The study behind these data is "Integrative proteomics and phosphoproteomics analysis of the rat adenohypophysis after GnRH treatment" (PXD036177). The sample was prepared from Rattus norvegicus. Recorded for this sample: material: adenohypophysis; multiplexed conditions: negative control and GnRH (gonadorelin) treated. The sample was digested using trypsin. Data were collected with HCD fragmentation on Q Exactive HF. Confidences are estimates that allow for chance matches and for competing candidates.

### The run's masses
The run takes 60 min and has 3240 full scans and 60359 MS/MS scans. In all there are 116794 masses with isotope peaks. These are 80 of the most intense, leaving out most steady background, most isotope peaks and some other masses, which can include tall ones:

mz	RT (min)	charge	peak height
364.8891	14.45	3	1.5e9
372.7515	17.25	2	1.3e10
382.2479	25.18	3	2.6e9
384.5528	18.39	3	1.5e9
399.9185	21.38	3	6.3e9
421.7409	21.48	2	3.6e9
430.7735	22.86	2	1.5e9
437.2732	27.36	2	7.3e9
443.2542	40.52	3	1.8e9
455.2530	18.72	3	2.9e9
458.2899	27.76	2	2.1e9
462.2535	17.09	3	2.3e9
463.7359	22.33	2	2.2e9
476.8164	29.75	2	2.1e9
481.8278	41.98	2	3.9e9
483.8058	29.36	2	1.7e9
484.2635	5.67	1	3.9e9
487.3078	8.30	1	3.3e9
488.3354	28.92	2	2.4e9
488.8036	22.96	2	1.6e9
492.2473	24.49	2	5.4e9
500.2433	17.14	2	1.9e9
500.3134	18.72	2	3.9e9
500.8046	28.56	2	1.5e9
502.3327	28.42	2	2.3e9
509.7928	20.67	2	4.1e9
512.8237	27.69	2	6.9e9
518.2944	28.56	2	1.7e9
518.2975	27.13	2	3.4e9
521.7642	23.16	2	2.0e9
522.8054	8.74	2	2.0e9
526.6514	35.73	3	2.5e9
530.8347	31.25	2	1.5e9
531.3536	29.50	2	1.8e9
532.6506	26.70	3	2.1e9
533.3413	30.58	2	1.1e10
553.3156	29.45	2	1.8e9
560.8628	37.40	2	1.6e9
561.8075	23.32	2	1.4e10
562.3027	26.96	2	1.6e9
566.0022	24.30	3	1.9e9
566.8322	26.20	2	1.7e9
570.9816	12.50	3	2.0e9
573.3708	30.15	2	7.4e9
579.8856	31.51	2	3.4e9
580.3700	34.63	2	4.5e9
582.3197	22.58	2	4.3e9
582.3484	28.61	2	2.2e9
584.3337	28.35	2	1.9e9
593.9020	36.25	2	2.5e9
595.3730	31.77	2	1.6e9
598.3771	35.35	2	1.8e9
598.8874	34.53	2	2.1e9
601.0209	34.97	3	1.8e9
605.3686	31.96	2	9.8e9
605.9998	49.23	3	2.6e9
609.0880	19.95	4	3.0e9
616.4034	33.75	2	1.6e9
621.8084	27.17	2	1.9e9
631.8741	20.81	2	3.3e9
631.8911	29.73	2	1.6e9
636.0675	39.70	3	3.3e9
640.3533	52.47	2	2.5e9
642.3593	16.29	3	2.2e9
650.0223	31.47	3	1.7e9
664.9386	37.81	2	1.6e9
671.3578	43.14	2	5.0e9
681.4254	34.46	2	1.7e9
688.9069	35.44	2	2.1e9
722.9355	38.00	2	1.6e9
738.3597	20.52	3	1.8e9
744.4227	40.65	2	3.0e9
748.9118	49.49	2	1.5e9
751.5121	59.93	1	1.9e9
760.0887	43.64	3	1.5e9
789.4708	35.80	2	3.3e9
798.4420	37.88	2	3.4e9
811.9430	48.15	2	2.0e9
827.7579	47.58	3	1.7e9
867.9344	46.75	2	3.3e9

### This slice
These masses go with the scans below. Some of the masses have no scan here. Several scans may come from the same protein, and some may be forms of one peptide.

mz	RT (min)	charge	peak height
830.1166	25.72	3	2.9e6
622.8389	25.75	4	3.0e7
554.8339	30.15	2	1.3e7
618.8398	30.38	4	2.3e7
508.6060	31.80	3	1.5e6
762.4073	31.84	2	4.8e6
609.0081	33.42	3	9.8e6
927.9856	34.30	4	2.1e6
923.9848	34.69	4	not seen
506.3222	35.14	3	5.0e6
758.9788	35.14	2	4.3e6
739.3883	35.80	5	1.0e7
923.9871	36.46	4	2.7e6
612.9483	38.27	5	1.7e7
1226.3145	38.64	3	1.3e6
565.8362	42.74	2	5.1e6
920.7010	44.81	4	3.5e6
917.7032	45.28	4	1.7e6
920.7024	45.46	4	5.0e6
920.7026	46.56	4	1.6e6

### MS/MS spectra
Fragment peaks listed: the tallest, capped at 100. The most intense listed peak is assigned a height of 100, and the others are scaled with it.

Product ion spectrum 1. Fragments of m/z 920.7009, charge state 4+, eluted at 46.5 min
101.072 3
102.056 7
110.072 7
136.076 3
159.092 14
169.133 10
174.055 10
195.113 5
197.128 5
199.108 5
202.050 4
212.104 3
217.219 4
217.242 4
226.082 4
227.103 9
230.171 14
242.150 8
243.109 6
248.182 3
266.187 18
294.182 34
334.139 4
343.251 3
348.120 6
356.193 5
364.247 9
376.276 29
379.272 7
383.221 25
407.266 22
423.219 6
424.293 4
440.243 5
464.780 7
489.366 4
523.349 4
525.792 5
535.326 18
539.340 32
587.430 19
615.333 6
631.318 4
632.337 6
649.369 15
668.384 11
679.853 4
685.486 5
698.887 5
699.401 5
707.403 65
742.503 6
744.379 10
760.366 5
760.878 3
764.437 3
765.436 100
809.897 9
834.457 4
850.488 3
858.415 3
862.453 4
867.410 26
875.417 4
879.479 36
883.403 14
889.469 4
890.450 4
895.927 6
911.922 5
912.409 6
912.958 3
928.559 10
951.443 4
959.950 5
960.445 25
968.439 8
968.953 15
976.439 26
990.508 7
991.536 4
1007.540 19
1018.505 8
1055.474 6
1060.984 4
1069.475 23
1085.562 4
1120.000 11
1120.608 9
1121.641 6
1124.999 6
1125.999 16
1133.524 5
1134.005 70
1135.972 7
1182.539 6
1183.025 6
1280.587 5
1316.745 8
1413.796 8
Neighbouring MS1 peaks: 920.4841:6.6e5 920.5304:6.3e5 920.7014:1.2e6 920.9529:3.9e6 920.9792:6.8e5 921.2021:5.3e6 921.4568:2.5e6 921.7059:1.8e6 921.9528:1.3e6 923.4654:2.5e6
Ranking: {"[TMT6plex]-K[TMT6plex]PEDWDEEMDGEW[Dioxidation]EPPVIQNPEYK[TMT6plex]": 0.85}
Protein: Calreticulin (Calr, P18418)
Interpreted peaks: 376.276 is y1 +K[TMT6plex], 539.340 is y2 +Y, 668.384 is y3 +E, 765.436 is y4 +P, 383.221 is y4++, 879.479 is y5 +N, 440.243 is y5++, 1007.540 is y6 +Q, 1316.745 is y9 +PVI, 1413.796 is y10 +P, 707.403 is y10++, 587.430 is b1 +[TMT6plex]-K[TMT6plex], 407.266 is b3++ +PE, 928.559 is b4 +D, 464.780 is b4++, 615.333 is b6++ +WD, 679.853 is b7++ +E, 744.379 is b8++ +E, 809.897 is b9++ +M, 867.410 is b10++ +D, 895.927 is b11++ +G, 960.445 is b12++ +E, 1069.475 is b13++ +W[Dioxidation], 1134.005 is b14++ +E, 1280.587 is b17++ +PPV, 862.453 is y5-NH3, 990.508 is y6-NH3, 698.887 is y10-NH3++, 951.443 is b12-H2O++, 1124.999 is b14-H2O++, 169.133 is internal-PV-CO, 195.113 is internal-PP, 197.128 is internal-PV, 199.108 is internal-PE-CO, 212.104 is internal-NP, 227.103 is internal-PE, 242.150 is internal-IQ, 243.109 is internal-QN, 294.182 is internal-PPV, 348.120 is internal-EW[Dioxidation], 356.193 is internal-IQN, 535.326 is internal-PPVIQ, 649.369 is internal-PPVIQN, 101.072 is imm. Q, 102.056 is imm. E, 136.076 is imm. Y, 159.092 is imm. W, 230.171 is tag ion

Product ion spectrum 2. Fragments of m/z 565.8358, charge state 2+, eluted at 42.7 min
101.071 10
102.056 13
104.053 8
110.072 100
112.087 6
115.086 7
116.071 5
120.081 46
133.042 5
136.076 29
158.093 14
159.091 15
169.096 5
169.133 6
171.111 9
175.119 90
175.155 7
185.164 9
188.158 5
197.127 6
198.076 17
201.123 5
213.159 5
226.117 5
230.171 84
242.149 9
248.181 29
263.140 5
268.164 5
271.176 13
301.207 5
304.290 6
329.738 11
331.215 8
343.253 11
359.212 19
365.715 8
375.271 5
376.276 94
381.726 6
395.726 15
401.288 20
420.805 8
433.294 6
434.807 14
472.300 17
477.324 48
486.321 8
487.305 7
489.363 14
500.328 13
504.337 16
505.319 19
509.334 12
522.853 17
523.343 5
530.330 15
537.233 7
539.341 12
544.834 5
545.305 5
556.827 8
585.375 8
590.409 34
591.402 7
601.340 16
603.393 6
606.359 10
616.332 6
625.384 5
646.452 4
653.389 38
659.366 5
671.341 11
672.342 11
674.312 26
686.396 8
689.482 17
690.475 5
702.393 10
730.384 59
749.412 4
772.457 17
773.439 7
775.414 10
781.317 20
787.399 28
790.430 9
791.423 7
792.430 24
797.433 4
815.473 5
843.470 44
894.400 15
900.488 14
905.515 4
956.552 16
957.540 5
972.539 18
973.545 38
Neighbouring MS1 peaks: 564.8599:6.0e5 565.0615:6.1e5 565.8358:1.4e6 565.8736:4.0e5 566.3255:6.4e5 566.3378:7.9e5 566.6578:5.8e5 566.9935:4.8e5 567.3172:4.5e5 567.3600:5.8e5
Ranking: {"[TMT6plex]-EIEELLR": 0.90}
Protein: Glucocorticoid modulatory element-binding protein 1 (Gmeb1, Q9QUZ8)
Interpreted peaks: 175.119 is y1 +R, 401.288 is y3 +LL, 530.330 is y4 +E, 772.457 is y6 +IE, 359.212 is b1 +[TMT6plex]-E, 472.300 is b2 +I, 601.340 is b3 +E, 730.384 is b4 +E, 843.470 is b5 +L, 956.552 is b6 +L, 158.093 is y1-NH3, 271.176 is y2-NH3, 331.215 is a1, 702.393 is a4, 815.473 is a5, 556.827 is prec-H2O++, 102.056 is imm. E, 112.087 is imm. R-NH3, 230.171 is tag ion

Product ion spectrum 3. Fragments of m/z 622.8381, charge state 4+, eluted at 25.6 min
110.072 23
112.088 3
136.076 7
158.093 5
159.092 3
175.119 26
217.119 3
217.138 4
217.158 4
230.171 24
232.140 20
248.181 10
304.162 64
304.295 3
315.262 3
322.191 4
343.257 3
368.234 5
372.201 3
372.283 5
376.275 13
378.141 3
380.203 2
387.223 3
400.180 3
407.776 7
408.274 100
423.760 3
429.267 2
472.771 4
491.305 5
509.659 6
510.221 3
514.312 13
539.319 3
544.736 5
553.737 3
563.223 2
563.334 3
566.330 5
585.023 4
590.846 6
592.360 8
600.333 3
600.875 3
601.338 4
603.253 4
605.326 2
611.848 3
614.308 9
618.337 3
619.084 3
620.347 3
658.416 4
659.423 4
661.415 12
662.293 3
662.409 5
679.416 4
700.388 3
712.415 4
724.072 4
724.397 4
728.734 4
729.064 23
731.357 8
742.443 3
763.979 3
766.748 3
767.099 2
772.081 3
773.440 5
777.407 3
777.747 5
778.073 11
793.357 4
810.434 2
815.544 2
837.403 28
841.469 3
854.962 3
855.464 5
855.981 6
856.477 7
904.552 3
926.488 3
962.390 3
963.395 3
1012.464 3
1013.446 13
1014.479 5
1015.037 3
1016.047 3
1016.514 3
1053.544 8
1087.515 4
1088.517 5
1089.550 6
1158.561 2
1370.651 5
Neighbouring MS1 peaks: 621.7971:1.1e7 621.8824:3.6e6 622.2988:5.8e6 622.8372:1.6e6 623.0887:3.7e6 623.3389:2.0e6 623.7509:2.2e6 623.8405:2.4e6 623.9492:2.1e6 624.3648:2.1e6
Ranking: {"[TMT6plex]-IK[TMT6plex]DPDAAK[TMT6plex]PEDW[Oxidation]DER": 0.30, "[TMT6plex]-IK[TMT6plex]DPDAAK[TMT6plex]P[Oxidation]EDWDER": 0.05}
Protein: Calreticulin (Calr, P18418), if the peptide is right
Interpreted peaks, assuming the first: 175.119 is y1 +R, 304.162 is y2 +E, 962.390 is y7, 731.357 is y10++ +AAK[TMT6plex], 837.403 is y12++ +PD, 343.257 is b1 +[TMT6plex]-I, 815.544 is b3 +K[TMT6plex]D, 408.274 is b3++, 514.312 is b5++ +PD, 763.979 is b8++ +AAK[TMT6plex], 509.659 is b8+++, 585.023 is b10+++ +PE, 729.064 is b13+++ +DW[Oxidation]D, 772.081 is b14+++ +E, 158.093 is y1-NH3, 603.253 is y4-H2O, 315.262 is a1, 618.337 is prec-H2O++++, 712.415 is internal-PDAAK[TMT6plex], 112.088 is imm. R-NH3, 159.092 is imm. W, 230.171 is tag ion, 963.395 is y7 iso1

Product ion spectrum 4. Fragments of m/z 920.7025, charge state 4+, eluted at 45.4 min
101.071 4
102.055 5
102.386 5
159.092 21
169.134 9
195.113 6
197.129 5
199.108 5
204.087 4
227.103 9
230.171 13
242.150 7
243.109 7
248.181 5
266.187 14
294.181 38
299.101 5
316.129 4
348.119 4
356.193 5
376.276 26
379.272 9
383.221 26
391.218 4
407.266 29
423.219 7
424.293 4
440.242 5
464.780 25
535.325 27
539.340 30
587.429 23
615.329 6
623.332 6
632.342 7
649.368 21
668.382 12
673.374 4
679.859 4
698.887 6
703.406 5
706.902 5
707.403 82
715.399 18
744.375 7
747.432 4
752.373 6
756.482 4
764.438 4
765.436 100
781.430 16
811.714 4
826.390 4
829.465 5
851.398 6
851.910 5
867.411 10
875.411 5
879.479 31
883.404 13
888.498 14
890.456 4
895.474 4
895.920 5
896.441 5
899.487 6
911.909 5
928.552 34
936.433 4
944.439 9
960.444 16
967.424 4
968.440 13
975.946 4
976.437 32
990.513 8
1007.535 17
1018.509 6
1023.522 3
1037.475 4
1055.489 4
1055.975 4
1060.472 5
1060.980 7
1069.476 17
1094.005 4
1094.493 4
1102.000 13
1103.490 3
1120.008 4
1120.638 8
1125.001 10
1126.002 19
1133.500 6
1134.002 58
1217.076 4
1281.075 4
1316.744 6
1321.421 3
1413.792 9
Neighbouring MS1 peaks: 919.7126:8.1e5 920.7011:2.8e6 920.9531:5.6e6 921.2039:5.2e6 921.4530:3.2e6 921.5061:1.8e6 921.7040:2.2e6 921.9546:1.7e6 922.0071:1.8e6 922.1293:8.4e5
Ranking: unidentified

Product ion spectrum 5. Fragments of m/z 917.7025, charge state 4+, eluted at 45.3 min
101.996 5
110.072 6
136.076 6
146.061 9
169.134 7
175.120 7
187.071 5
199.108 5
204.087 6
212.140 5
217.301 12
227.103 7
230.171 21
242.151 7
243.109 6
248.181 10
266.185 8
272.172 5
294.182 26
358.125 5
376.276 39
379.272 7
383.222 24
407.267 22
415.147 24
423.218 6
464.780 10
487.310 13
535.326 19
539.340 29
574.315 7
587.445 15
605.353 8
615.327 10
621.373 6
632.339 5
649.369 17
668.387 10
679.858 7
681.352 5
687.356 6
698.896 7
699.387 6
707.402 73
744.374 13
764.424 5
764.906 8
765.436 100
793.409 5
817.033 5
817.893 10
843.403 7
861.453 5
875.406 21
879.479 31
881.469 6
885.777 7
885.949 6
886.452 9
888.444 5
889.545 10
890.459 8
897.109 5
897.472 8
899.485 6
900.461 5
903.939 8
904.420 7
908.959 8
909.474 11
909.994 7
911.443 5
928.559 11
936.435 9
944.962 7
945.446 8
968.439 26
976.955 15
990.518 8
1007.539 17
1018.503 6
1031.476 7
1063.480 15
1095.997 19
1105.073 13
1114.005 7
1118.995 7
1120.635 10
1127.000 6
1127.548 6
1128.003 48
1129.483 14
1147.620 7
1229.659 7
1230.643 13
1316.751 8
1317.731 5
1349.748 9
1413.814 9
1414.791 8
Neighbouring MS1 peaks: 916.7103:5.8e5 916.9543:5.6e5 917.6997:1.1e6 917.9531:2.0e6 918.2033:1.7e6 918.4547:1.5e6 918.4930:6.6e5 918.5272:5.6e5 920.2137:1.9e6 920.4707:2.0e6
Against scan 1, this peptide measures about 11.99 Da lighter. Shared peaks include that scan's y2, y3, y4, y4++, y5, y6, y9 and y10++. Shifted by that mass, divided by the ion's charge: that scan's b13++ to 1063.480, b14++ to 1128.003.
Ranking: {"[TMT6plex]-K[TMT6plex]PEDWDEEM[Oxidation]DGEW[Trp->Kynurenin]EPPVIQNPEYK[TMT6plex]": 0.90}
Protein: Calreticulin (Calr, P18418)
Interpreted peaks: 376.276 is y1 +K[TMT6plex], 539.340 is y2 +Y, 668.387 is y3 +E, 765.436 is y4 +P, 383.222 is y4++, 879.479 is y5 +N, 1007.539 is y6 +Q, 1120.635 is y7 +I, 1316.751 is y9 +PV, 707.402 is y10++ +P, 407.267 is b3++ +[TMT6plex]-K[TMT6plex]PE, 928.559 is b4 +D, 464.780 is b4++, 1229.659 is b6 +WD, 615.327 is b6++, 679.858 is b7++ +E, 744.374 is b8++ +E, 817.893 is b9++ +M[Oxidation], 875.406 is b10++ +D, 968.439 is b12++ +GE, 1063.480 is b13++ +W[Trp->Kynurenin], 1128.003 is b14++ +E, 990.518 is y6-NH3, 698.896 is y10-NH3++, 1118.995 is b14-H2O++, 187.071 is internal-GE, 199.108 is internal-PE-CO, 227.103 is internal-PE, 242.151 is internal-IQ, 243.109 is internal-QN, 294.182 is internal-PPV, 535.326 is internal-PPVIQ, 649.369 is internal-PPVIQN, 136.076 is imm. Y, 230.171 is tag ion

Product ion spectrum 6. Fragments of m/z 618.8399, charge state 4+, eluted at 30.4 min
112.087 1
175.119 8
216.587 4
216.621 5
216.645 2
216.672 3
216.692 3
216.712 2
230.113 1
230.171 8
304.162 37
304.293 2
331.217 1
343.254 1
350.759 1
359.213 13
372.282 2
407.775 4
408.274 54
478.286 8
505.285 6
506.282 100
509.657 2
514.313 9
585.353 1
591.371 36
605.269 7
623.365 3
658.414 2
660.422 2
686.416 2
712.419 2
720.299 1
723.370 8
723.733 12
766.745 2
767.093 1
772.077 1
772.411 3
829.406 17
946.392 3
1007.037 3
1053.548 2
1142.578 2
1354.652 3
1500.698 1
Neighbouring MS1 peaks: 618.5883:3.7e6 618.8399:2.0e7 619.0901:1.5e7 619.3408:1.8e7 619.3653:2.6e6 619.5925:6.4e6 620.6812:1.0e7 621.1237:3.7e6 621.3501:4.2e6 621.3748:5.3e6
Ranking: {"[TMT6plex]-IK[TMT6plex]DPDAAK[TMT6plex]PEDWDER": 0.99}
Protein: Calreticulin (Calr, P18418)
Interpreted peaks: 175.119 is y1 +R, 304.162 is y2 +E, 605.269 is y4 +WD, 720.299 is y5 +D, 946.392 is y7 +PE, 723.370 is y10++ +AAK[TMT6plex], 829.406 is y12++ +PD, 343.254 is b1 +[TMT6plex]-I, 350.759 is b2++ +K[TMT6plex], 408.274 is b3++ +D, 514.313 is b5++ +PD, 585.353 is b7++ +AA, 509.657 is b8+++ +K[TMT6plex], 623.365 is b11+++ +PED, 723.733 is b13+++ +WD, 766.745 is b14+++ +E, 712.419 is internal-PDAAK[TMT6plex], 112.087 is imm. R-NH3, 230.171 is tag ion

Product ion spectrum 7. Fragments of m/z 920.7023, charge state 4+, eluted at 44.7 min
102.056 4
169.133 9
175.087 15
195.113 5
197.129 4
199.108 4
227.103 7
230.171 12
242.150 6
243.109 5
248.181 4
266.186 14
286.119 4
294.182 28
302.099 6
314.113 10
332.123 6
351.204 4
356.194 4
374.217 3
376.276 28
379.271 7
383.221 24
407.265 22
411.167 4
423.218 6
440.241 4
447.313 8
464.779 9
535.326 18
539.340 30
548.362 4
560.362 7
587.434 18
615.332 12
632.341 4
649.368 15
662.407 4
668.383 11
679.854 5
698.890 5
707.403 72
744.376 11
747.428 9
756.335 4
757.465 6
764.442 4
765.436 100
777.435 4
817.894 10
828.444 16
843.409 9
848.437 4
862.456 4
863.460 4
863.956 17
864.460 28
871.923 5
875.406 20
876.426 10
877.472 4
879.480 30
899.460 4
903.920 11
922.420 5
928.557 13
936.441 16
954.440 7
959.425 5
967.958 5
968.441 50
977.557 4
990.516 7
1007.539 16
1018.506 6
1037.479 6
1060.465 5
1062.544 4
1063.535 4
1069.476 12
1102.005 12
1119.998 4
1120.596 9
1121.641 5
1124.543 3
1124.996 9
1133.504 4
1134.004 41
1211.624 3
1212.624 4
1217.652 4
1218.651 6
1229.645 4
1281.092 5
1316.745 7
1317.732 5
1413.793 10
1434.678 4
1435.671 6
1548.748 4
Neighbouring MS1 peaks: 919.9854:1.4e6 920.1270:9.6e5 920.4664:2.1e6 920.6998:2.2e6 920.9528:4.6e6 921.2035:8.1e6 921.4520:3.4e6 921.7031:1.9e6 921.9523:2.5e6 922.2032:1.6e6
Relative to scan 5, the neutral mass is about 12.00 Da heavier. The peaks in common include that scan's y2, y3, y4, y4++, y5, y6, y9 and y10++. Shifted by that mass, divided by the ion's charge: that scan's b13++ to 1069.476, b14++ to 1134.004.
Ranking: {"[TMT6plex]-K[TMT6plex]PEDWDEEM[Oxidation]DGEW[Oxidation]EPPVIQNPEYK[TMT6plex]": 0.90}
Protein: Calreticulin (Calr, P18418)
Interpreted peaks: 376.276 is y1 +K[TMT6plex], 539.340 is y2 +Y, 668.383 is y3 +E, 765.436 is y4 +P, 383.221 is y4++, 879.480 is y5 +N, 440.241 is y5++, 1007.539 is y6 +Q, 1316.745 is y9 +PVI, 1413.793 is y10 +P, 707.403 is y10++, 587.434 is b1 +[TMT6plex]-K[TMT6plex], 407.265 is b3++ +PE, 928.557 is b4 +D, 464.779 is b4++, 615.332 is b6++ +WD, 679.854 is b7++ +E, 744.376 is b8++ +E, 817.894 is b9++ +M[Oxidation], 875.406 is b10++ +D, 903.920 is b11++ +G, 968.441 is b12++ +E, 1069.476 is b13++ +W[Oxidation], 1134.004 is b14++ +E, 747.428 is y4-H2O, 374.217 is y4-H2O++, 862.456 is y5-NH3, 990.516 is y6-NH3, 698.890 is y10-NH3++, 863.956 is y12-H2O++, 1212.624 is b6-NH3, 959.425 is b12-H2O++, 1060.465 is b13-H2O++, 1124.996 is b14-H2O++, 169.133 is internal-PV-CO, 195.113 is internal-PP, 197.129 is internal-PV, 199.108 is internal-PE-CO, 227.103 is internal-PE, 242.150 is internal-IQ, 243.109 is internal-QN, 294.182 is internal-PPV, 302.099 is internal-DGE, 314.113 is internal-EW[Oxidation]-H2O, 332.123 is internal-EW[Oxidation], 356.194 is internal-IQN, 535.326 is internal-PPVIQ, 649.368 is internal-PPVIQN, 102.056 is imm. E, 230.171 is tag ion, 864.460 is y12-H2O++ iso1

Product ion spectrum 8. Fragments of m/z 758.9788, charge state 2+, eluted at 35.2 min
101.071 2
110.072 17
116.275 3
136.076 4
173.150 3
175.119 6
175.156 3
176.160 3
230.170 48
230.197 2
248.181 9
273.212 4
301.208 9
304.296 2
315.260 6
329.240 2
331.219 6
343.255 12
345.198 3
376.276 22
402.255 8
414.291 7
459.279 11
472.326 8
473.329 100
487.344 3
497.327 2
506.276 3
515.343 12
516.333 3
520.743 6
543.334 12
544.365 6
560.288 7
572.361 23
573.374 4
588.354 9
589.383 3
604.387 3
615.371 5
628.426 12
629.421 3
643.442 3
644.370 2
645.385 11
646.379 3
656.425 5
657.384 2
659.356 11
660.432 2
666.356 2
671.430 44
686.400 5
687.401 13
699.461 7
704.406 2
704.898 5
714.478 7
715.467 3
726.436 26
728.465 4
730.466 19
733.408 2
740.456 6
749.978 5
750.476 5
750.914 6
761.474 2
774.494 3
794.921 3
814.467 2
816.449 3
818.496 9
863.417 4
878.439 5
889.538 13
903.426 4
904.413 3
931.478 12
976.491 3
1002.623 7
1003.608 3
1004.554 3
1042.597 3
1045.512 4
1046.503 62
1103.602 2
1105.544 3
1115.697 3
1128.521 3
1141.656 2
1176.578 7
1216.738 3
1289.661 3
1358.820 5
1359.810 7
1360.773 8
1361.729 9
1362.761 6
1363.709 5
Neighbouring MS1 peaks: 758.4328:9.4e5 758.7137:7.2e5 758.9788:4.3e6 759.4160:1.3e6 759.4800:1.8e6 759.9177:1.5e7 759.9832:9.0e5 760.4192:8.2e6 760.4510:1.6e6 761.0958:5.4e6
Ranking: {"[TMT6plex]-ATIIAGTANVK[TMT6plex]": 0.99}
Protein: Golgin subfamily A member 5 (Golga5, Q3ZU82)
Interpreted peaks: 376.276 is y1 +K[TMT6plex], 589.383 is y3 +NV, 660.432 is y4 +A, 761.474 is y5 +T, 818.496 is y6 +G, 889.538 is y7 +A, 1002.623 is y8 +I, 1115.697 is y9 +I, 1216.738 is y10 +T, 301.208 is b1 +[TMT6plex]-A, 402.255 is b2 +T, 515.343 is b3 +I, 628.426 is b4 +I, 699.461 is b5 +A, 1042.597 is b9, 1141.656 is b10 +V, 572.361 is y3-NH3, 497.327 is b3-H2O, 273.212 is a1, 487.344 is a3, 749.978 is prec-H2O++, 750.476 is prec-NH3++, 230.170 is tag ion
Likely interfering peptide: [TMT6plex]-IAELC[Carbamidomethyl]DDPK[TMT6plex] (2+, m/z 759.92): 414.291 is b2, 473.329 is y2, 543.334 is b3, 588.354 is y3, 816.449 is b5, 863.417 is y5, 931.478 is b6, 1046.503 is b7, 1105.544 is y7, 1176.578 is y8

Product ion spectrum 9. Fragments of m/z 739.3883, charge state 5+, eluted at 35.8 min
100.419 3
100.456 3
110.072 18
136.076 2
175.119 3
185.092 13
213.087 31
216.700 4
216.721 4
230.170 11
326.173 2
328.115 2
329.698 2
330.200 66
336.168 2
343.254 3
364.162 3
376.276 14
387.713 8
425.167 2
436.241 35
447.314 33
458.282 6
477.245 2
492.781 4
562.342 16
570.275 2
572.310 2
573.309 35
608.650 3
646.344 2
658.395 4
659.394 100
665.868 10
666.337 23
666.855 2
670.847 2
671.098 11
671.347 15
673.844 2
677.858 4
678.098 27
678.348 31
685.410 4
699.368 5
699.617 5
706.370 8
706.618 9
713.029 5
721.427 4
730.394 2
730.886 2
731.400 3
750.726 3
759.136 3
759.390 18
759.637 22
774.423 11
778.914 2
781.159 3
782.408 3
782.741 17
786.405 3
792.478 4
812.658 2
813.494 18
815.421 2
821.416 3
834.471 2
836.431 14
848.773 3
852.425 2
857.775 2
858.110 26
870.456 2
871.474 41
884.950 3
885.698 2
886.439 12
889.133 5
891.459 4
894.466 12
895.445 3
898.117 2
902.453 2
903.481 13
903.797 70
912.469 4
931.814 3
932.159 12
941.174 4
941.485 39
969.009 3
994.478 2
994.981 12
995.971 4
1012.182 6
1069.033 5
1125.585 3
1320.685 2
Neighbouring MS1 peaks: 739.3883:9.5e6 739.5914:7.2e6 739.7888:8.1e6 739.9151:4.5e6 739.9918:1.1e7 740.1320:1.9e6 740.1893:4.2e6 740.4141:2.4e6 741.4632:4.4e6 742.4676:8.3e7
Ranking: {"[TMT6plex]-IDDPTDSK[TMT6plex]PEDW[Oxidation]DK[TMT6plex]PEHIPDPDAK[TMT6plex]": 0.65, "[TMT6plex]-IDDPTDSK[TMT6plex]PEDWDK[TMT6plex]P[Oxidation]EHIPDPDAK[TMT6plex]": 0.05}
Protein: Calreticulin (Calr, P18418), if the peptide is right
Interpreted peaks, assuming the first: 376.276 is y1 +K[TMT6plex], 447.314 is y2 +A, 562.342 is y3 +D, 659.394 is y4 +P, 330.200 is y4++, 774.423 is y5 +D, 387.713 is y5++, 871.474 is y6 +P, 436.241 is y6++, 492.781 is y7++ +I, 343.254 is b1 +[TMT6plex]-I, 458.282 is b2 +D, 573.309 is b3 +D, 886.439 is b6 +PTD, 665.868 is b8++ +SK[TMT6plex], 778.914 is b10++ +PE, 836.431 is b11++ +D, 994.981 is b13++ +W[Oxidation]D, 782.741 is b14+++ +K[TMT6plex], 858.110 is b16+++ +PE, 903.797 is b17+++ +H, 941.485 is b18+++ +I, 1012.182 is b20+++ +PD, 185.092 is internal-DP-CO, 213.087 is internal-DP, 326.173 is internal-IPD, 328.115 is internal-DDP, 364.162 is internal-PEH, 425.167 is internal-PDPD, 477.245 is internal-PEHI, 110.072 is imm. H, 230.170 is tag ion

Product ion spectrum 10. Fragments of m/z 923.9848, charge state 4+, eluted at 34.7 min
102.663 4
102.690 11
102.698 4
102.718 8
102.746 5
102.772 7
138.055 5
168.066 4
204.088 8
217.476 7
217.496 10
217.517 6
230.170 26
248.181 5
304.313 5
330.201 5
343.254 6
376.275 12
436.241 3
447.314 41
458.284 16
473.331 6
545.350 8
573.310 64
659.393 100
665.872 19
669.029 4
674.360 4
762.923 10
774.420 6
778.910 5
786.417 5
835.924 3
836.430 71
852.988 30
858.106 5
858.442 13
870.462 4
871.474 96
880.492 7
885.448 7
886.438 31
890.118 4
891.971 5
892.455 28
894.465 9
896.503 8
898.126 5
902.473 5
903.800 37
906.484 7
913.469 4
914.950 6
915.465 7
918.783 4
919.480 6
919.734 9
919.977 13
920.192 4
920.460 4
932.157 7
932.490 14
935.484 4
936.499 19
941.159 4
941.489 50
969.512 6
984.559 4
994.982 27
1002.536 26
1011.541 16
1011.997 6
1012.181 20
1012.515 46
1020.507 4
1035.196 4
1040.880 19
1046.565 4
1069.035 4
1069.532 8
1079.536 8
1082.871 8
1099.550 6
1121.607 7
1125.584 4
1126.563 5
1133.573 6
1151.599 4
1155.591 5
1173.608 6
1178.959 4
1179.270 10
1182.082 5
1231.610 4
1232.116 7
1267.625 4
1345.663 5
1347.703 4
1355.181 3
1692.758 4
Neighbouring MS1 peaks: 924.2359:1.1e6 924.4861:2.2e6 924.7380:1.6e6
Ranking: {"[TMT6plex]-IDDPTDSK[TMT6plex]PEDW[Oxidation]DK[TMT6plex]PEHIPDPDAK[TMT6plex]": 0.75}
Protein: Calreticulin (Calr, P18418), if the peptide is right
Interpreted peaks: 376.275 is y1 +K[TMT6plex], 447.314 is y2 +A, 659.393 is y4 +PD, 330.201 is y4++, 774.420 is y5 +D, 871.474 is y6 +P, 436.241 is y6++, 984.559 is y7 +I, 1121.607 is y8 +H, 1347.703 is y10 +PE, 674.360 is y10++, 852.988 is y11++ +K[TMT6plex], 1011.541 is y13++ +W[Oxidation]D, 1133.573 is y15++ +ED, 936.499 is y18+++ +SK[TMT6plex]P, 1040.880 is y21+++ +PTD, 343.254 is b1 +[TMT6plex]-I, 458.284 is b2 +D, 573.310 is b3 +D, 886.438 is b6 +PTD, 665.872 is b8++ +SK[TMT6plex], 778.910 is b10++ +PE, 836.430 is b11++ +D, 994.982 is b13++ +W[Oxidation]D, 1173.608 is b14++ +K[TMT6plex], 858.106 is b16+++ +PE, 1355.181 is b17++ +H, 903.800 is b17+++, 941.489 is b18+++ +I, 1012.181 is b20+++ +PD, 1082.871 is b22+++ +PD, 1002.536 is y13-H2O++, 858.442 is a6, 919.480 is prec-H2O++++, 919.734 is prec-NH3++++, 230.170 is tag ion, 919.977 is prec-NH3++++ iso1, 1012.515 is b20+++ iso1

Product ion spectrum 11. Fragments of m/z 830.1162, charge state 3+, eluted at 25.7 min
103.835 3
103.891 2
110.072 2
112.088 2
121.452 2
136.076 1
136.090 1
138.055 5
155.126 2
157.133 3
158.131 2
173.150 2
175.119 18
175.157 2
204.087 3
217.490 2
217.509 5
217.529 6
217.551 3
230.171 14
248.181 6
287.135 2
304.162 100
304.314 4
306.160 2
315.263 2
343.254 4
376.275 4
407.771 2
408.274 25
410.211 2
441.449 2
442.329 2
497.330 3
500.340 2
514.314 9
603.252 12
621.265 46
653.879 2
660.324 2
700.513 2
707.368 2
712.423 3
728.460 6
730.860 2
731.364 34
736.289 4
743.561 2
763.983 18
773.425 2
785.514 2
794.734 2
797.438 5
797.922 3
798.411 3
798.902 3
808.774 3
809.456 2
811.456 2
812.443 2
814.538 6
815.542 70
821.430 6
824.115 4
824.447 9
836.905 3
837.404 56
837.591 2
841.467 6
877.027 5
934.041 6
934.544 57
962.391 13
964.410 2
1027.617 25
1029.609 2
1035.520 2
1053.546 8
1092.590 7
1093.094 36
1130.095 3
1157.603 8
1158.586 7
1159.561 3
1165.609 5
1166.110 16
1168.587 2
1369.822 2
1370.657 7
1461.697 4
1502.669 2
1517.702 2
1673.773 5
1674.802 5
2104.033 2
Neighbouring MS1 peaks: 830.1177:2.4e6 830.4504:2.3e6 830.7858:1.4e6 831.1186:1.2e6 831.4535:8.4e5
Compared with scan 6, this peptide measures about 16.00 Da heavier. Shared peaks include that scan's b1, b3++, b5++, y1 and y2. Shifted by that mass, divided by the ion's charge: scan 6's y4 to 621.265, y5 to 736.289, y7 to 962.391, y10++ to 731.364, y12++ to 837.404.
Ranking: {"[TMT6plex]-IK[TMT6plex]DPDAAK[TMT6plex]PEDW[Oxidation]DER": 0.75}
Protein: Calreticulin (Calr, P18418), if the peptide is right
Interpreted peaks: 175.119 is y1 +R, 304.162 is y2 +E, 621.265 is y4 +W[Oxidation]D, 736.289 is y5 +D, 962.391 is y7 +PE, 660.324 is y8++ +K[TMT6plex], 731.364 is y10++ +AA, 837.404 is y12++ +PD, 343.254 is b1 +[TMT6plex]-I, 700.513 is b2 +K[TMT6plex], 815.542 is b3 +D, 408.274 is b3++, 1027.617 is b5 +PD, 514.314 is b5++, 763.983 is b8++ +AAK[TMT6plex], 877.027 is b10++ +PE, 934.544 is b11++ +D, 1093.094 is b13++ +W[Oxidation]D, 1157.603 is b14++ +E, 287.135 is y2-NH3, 603.252 is y4-H2O, 315.263 is a1, 824.115 is prec-H2O+++, 824.447 is prec-NH3+++, 500.340 is internal-AAK[TMT6plex], 712.423 is internal-PDAAK[TMT6plex], 112.088 is imm. R-NH3, 230.171 is tag ion

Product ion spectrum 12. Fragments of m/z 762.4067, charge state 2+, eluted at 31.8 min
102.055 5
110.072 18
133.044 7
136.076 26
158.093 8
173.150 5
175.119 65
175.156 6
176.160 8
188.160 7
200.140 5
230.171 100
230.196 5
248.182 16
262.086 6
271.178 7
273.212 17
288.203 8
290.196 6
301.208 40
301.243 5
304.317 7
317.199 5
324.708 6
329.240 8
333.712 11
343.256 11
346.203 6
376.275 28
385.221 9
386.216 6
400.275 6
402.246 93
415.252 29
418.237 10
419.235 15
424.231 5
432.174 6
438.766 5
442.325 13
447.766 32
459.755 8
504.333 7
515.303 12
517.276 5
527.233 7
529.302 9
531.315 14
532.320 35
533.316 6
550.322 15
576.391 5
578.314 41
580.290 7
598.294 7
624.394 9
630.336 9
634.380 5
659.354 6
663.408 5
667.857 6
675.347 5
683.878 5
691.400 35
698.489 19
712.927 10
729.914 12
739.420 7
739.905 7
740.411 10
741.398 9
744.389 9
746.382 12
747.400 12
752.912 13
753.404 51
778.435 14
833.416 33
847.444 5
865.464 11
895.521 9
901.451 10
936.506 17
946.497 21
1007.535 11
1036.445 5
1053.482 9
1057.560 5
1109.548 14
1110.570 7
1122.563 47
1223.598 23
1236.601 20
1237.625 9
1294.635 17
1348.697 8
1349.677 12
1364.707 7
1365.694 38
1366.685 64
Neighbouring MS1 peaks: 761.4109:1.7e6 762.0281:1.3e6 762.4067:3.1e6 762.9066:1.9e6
Ranking: {"[TMT6plex]-ANYISSAADNIR": 0.99}
Protein: Golgin subfamily A member 5 (Golga5, Q3ZU82)
Interpreted peaks: 175.119 is y1 +R, 288.203 is y2 +I, 402.246 is y3 +N, 517.276 is y4 +D, 659.354 is y6 +AA, 746.382 is y7 +S, 833.416 is y8 +S, 946.497 is y9 +I, 1109.548 is y10 +Y, 1223.598 is y11 +N, 301.208 is b1 +[TMT6plex]-A, 415.252 is b2 +N, 578.314 is b3 +Y, 691.400 is b4 +I, 778.435 is b5 +S, 865.464 is b6 +S, 936.506 is b7 +A, 1007.535 is b8 +A, 1122.563 is b9 +D, 1236.601 is b10 +N, 1349.677 is b11 +I, 158.093 is y1-NH3, 271.178 is y2-NH3, 385.221 is y3-NH3, 847.444 is b6-H2O, 273.212 is a1, 550.322 is a3, 663.408 is a4, 753.404 is prec-H2O++, 136.076 is imm. Y, 230.171 is tag ion

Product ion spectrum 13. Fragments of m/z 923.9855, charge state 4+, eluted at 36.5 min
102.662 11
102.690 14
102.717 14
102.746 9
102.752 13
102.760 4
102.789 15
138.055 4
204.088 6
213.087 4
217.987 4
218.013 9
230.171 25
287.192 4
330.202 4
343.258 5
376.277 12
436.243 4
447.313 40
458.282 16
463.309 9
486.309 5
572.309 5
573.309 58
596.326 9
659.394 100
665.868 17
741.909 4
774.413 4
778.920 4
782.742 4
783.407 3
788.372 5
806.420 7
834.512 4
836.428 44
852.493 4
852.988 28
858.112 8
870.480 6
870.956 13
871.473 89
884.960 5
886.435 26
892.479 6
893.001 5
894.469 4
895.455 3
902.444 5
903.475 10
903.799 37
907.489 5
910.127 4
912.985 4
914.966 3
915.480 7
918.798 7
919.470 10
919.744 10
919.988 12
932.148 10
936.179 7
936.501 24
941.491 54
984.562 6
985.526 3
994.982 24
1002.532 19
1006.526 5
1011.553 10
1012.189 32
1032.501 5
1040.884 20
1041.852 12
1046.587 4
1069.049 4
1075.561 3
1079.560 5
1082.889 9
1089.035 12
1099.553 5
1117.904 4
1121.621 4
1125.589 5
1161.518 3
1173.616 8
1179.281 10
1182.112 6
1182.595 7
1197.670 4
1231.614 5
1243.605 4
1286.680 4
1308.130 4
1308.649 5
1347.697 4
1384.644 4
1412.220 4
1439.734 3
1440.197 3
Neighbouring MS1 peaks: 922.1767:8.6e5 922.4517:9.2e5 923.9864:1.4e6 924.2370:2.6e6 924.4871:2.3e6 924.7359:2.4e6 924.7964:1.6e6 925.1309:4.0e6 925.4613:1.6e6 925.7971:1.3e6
Ranking: {"[TMT6plex]-IDDPTDSK[TMT6plex]PEDW[Oxidation]DK[TMT6plex]PEHIPDPDAK[TMT6plex]": 0.75}
Protein: Calreticulin (Calr, P18418), if the peptide is right
Interpreted peaks: 376.277 is y1 +K[TMT6plex], 447.313 is y2 +A, 659.394 is y4 +PD, 330.202 is y4++, 774.413 is y5 +D, 871.473 is y6 +P, 436.243 is y6++, 984.562 is y7 +I, 1121.621 is y8 +H, 1347.697 is y10 +PE, 852.988 is y11++ +K[TMT6plex], 1011.553 is y13++ +W[Oxidation]D, 1069.049 is y14++ +D, 1182.112 is y16++ +PE, 907.489 is y17+++ +K[TMT6plex], 936.501 is y18+++ +S, 1040.884 is y21+++ +PTD, 343.258 is b1 +[TMT6plex]-I, 458.282 is b2 +D, 573.309 is b3 +D, 886.435 is b6 +PTD, 665.868 is b8++ +SK[TMT6plex], 778.920 is b10++ +PE, 836.428 is b11++ +D, 994.982 is b13++ +W[Oxidation]D, 1173.616 is b14++ +K[TMT6plex], 782.742 is b14+++, 1286.680 is b16++ +PE, 858.112 is b16+++, 903.799 is b17+++ +H, 941.491 is b18+++ +I, 1012.189 is b20+++ +PD, 1082.889 is b22+++ +PD, 1002.532 is y13-H2O++, 919.470 is prec-H2O++++, 919.744 is prec-NH3++++, 213.087 is internal-DP, 230.171 is tag ion, 919.988 is prec-NH3++++ iso1

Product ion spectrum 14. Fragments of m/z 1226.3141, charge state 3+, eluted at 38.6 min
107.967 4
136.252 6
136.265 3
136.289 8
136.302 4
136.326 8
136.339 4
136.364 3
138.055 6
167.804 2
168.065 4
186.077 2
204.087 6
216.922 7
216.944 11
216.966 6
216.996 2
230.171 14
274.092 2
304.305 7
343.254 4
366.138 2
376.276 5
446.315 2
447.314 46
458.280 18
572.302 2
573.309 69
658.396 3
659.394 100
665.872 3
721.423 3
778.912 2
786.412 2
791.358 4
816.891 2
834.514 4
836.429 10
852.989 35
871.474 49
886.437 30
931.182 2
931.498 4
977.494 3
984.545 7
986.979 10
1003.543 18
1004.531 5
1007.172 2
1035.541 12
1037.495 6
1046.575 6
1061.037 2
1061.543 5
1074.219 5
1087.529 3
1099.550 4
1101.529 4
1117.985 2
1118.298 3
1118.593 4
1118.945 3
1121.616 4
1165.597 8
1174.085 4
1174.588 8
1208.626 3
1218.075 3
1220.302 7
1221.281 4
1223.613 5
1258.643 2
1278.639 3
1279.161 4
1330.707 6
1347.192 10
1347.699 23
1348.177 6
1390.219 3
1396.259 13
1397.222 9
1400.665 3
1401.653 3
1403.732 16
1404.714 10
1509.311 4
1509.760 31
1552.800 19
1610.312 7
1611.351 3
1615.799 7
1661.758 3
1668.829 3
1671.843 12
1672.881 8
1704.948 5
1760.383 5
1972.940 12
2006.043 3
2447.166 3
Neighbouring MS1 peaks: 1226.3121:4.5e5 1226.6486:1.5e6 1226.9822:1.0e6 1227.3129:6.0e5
Ranking: {"[TMT6plex]-IDDPTDSK[TMT6plex]PEDWDK[TMT6plex]PEHIPDPDAK[TMT6plex]": 0.99}
Protein: Calreticulin (Calr, P18418)
Interpreted peaks: 376.276 is y1 +K[TMT6plex], 447.314 is y2 +A, 659.394 is y4 +PD, 871.474 is y6 +PD, 984.545 is y7 +I, 1121.616 is y8 +H, 1347.699 is y10 +PE, 1704.948 is y11 +K[TMT6plex], 852.989 is y11++, 2006.043 is y13 +WD, 1003.543 is y13++, 1061.037 is y14++ +D, 1174.085 is y16++ +PE, 1396.259 is y18++ +SK[TMT6plex], 1552.800 is y21++ +PTD, 1035.541 is y21+++, 1610.312 is y22++ +D, 343.254 is b1 +[TMT6plex]-I, 458.280 is b2 +D, 573.309 is b3 +D, 886.437 is b6 +PTD, 1330.707 is b8 +SK[TMT6plex], 665.872 is b8++, 778.912 is b10++ +PE, 1671.843 is b11 +D, 836.429 is b11++, 1972.940 is b13 +WD, 986.979 is b13++, 1165.597 is b14++ +K[TMT6plex], 1278.639 is b16++ +PE, 1347.192 is b17++ +H, 1403.732 is b18++ +I, 1509.760 is b20++ +PD, 1615.799 is b22++ +PD, 1220.302 is prec-H2O+++, 721.423 is internal-K[TMT6plex]PEH, 230.171 is tag ion, 1061.543 is y14++ iso1, 1174.588 is y16++ iso1

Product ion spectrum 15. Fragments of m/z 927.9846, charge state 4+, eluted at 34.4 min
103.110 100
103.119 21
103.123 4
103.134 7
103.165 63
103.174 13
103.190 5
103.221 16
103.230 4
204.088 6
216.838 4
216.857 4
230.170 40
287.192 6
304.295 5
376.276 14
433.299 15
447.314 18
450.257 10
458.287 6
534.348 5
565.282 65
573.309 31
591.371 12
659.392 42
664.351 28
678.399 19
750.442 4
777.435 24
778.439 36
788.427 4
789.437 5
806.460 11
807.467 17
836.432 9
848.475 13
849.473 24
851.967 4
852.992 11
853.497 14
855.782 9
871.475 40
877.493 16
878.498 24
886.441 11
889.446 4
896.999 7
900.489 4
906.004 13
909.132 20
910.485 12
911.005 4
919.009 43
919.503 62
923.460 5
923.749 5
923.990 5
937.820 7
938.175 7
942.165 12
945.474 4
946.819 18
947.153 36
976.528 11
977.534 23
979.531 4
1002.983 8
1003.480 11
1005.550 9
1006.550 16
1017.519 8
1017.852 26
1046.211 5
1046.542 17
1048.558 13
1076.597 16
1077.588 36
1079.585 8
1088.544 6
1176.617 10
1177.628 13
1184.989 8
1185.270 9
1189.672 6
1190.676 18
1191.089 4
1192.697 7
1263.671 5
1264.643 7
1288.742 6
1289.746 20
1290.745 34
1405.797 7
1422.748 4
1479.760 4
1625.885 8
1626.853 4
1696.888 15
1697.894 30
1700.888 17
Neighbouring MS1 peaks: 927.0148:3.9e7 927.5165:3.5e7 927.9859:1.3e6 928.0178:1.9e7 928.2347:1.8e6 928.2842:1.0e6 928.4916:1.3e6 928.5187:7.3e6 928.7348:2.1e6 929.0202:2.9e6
Ranking: {"[TMT6plex]-IDDPTDSK[TMT6plex]PEDW[Dioxidation]DK[TMT6plex]PEHIPDPDAK[TMT6plex]": 0.40}
Protein: Calreticulin (Calr, P18418), if the peptide is right
Interpreted peaks: 376.276 is y1 +K[TMT6plex], 447.314 is y2 +A, 659.392 is y4 +PD, 871.475 is y6 +PD, 852.992 is y11++, 1046.211 is y21+++, 458.287 is b2 +[TMT6plex]-ID, 573.309 is b3 +D, 886.441 is b6 +PTD, 836.432 is b11++, 945.474 is b12++ +W[Dioxidation], 1002.983 is b13++ +D, 909.132 is b17+++, 946.819 is b18+++ +I, 1017.519 is b20+++ +PD, 230.170 is tag ion, 853.497 is y11++ iso1, 947.153 is b18+++ iso1, 1003.480 is b13++ iso1, 1017.852 is b20+++ iso1, 1046.542 is y21+++ iso1

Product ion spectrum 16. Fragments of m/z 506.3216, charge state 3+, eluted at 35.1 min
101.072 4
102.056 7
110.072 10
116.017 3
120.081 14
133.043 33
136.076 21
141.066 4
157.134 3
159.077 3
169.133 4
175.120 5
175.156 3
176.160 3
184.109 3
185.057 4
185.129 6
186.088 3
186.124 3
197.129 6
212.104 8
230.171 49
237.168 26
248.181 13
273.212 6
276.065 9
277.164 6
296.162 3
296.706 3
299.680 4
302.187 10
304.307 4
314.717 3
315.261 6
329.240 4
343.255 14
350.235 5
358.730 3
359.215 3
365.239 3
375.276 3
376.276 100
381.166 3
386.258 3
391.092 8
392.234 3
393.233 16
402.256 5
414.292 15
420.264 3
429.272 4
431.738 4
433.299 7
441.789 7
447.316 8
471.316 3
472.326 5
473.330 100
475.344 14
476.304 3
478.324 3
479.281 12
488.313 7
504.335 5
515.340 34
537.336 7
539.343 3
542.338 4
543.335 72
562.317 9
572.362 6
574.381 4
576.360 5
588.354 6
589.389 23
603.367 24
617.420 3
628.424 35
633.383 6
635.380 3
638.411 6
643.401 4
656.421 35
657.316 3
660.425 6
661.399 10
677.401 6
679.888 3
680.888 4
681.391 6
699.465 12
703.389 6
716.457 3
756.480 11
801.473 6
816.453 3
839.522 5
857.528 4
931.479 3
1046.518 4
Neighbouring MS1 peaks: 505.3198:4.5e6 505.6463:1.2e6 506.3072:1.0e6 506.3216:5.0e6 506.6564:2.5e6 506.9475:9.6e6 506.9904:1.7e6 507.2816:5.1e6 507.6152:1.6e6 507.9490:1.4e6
Same neutral mass as scan 8, at another charge and at about the same time. The peaks in common include scan 8's b2, b3, b4, b5, y1, y3 and y4.
Ranking: {"[TMT6plex]-ATIIAGTANVK[TMT6plex]": 0.99}
Protein: Golgin subfamily A member 5 (Golga5, Q3ZU82)
Interpreted peaks: 376.276 is y1 +K[TMT6plex], 475.344 is y2 +V, 589.389 is y3 +N, 660.425 is y4 +A, 402.256 is b2 +[TMT6plex]-AT, 515.340 is b3 +I, 628.424 is b4 +I, 699.465 is b5 +A, 756.480 is b6 +G, 857.528 is b7 +T, 572.362 is y3-NH3, 643.401 is y4-NH3, 801.473 is y6-NH3, 839.522 is b7-H2O, 273.212 is a1, 230.171 is tag ion
Likely interfering peptide: [TMT6plex]-IAELC[Carbamidomethyl]DDPK[TMT6plex] (3+, m/z 506.95): 414.292 is b2, 473.330 is y2, 543.335 is b3, 588.354 is y3, 656.421 is b4, 816.453 is b5, 931.479 is b6

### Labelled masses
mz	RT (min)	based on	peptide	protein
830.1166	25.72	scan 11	[TMT6plex]-IK[TMT6plex]DPDAAK[TMT6plex]PEDW[Oxidation]DER (uncertain)	Calr, if the peptide is right
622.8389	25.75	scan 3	[TMT6plex]-IK[TMT6plex]DPDAAK[TMT6plex]PEDW[Oxidation]DER (only a guess)	Calr, if the peptide is right
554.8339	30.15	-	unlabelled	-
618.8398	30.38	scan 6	[TMT6plex]-IK[TMT6plex]DPDAAK[TMT6plex]PEDWDER	Calr
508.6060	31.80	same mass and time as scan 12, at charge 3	[TMT6plex]-ANYISSAADNIR	Golga5
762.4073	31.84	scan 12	[TMT6plex]-ANYISSAADNIR	Golga5
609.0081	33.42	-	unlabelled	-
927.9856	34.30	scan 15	[TMT6plex]-IDDPTDSK[TMT6plex]PEDW[Dioxidation]DK[TMT6plex]PEHIPDPDAK[TMT6plex] (only a guess)	Calr, if the peptide is right
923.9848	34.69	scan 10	[TMT6plex]-IDDPTDSK[TMT6plex]PEDW[Oxidation]DK[TMT6plex]PEHIPDPDAK[TMT6plex] (uncertain)	Calr, if the peptide is right
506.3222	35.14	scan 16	[TMT6plex]-ATIIAGTANVK[TMT6plex]	Golga5
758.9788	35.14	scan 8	[TMT6plex]-ATIIAGTANVK[TMT6plex]	Golga5
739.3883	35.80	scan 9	[TMT6plex]-IDDPTDSK[TMT6plex]PEDW[Oxidation]DK[TMT6plex]PEHIPDPDAK[TMT6plex] (uncertain)	Calr, if the peptide is right
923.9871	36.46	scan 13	[TMT6plex]-IDDPTDSK[TMT6plex]PEDW[Oxidation]DK[TMT6plex]PEHIPDPDAK[TMT6plex] (uncertain)	Calr, if the peptide is right
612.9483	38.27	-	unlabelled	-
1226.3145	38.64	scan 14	[TMT6plex]-IDDPTDSK[TMT6plex]PEDWDK[TMT6plex]PEHIPDPDAK[TMT6plex]	Calr
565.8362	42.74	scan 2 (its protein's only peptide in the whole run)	[TMT6plex]-EIEELLR	Gmeb1 (rests on one peptide)
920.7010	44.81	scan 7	[TMT6plex]-K[TMT6plex]PEDWDEEM[Oxidation]DGEW[Oxidation]EPPVIQNPEYK[TMT6plex]	Calr
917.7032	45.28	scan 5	[TMT6plex]-K[TMT6plex]PEDWDEEM[Oxidation]DGEW[Trp->Kynurenin]EPPVIQNPEYK[TMT6plex]	Calr
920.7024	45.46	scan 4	unlabelled	-
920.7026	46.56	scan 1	[TMT6plex]-K[TMT6plex]PEDWDEEMDGEW[Dioxidation]EPPVIQNPEYK[TMT6plex]	Calr

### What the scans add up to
- Scans 1, 5, 6, 7 and 14: 3 peptides of Calreticulin (Calr, P18418). These scans cover residues 208-222 and 225-272 of its 416 residues. Scans 3, 9, 10, 11, 13 and 15 may belong here too.
- Scans 8, 12 and 16: 2 peptides of Golgin subfamily A member 5 (Golga5, Q3ZU82). These scans cover residues 60-71 and 75-85 of its 728 residues.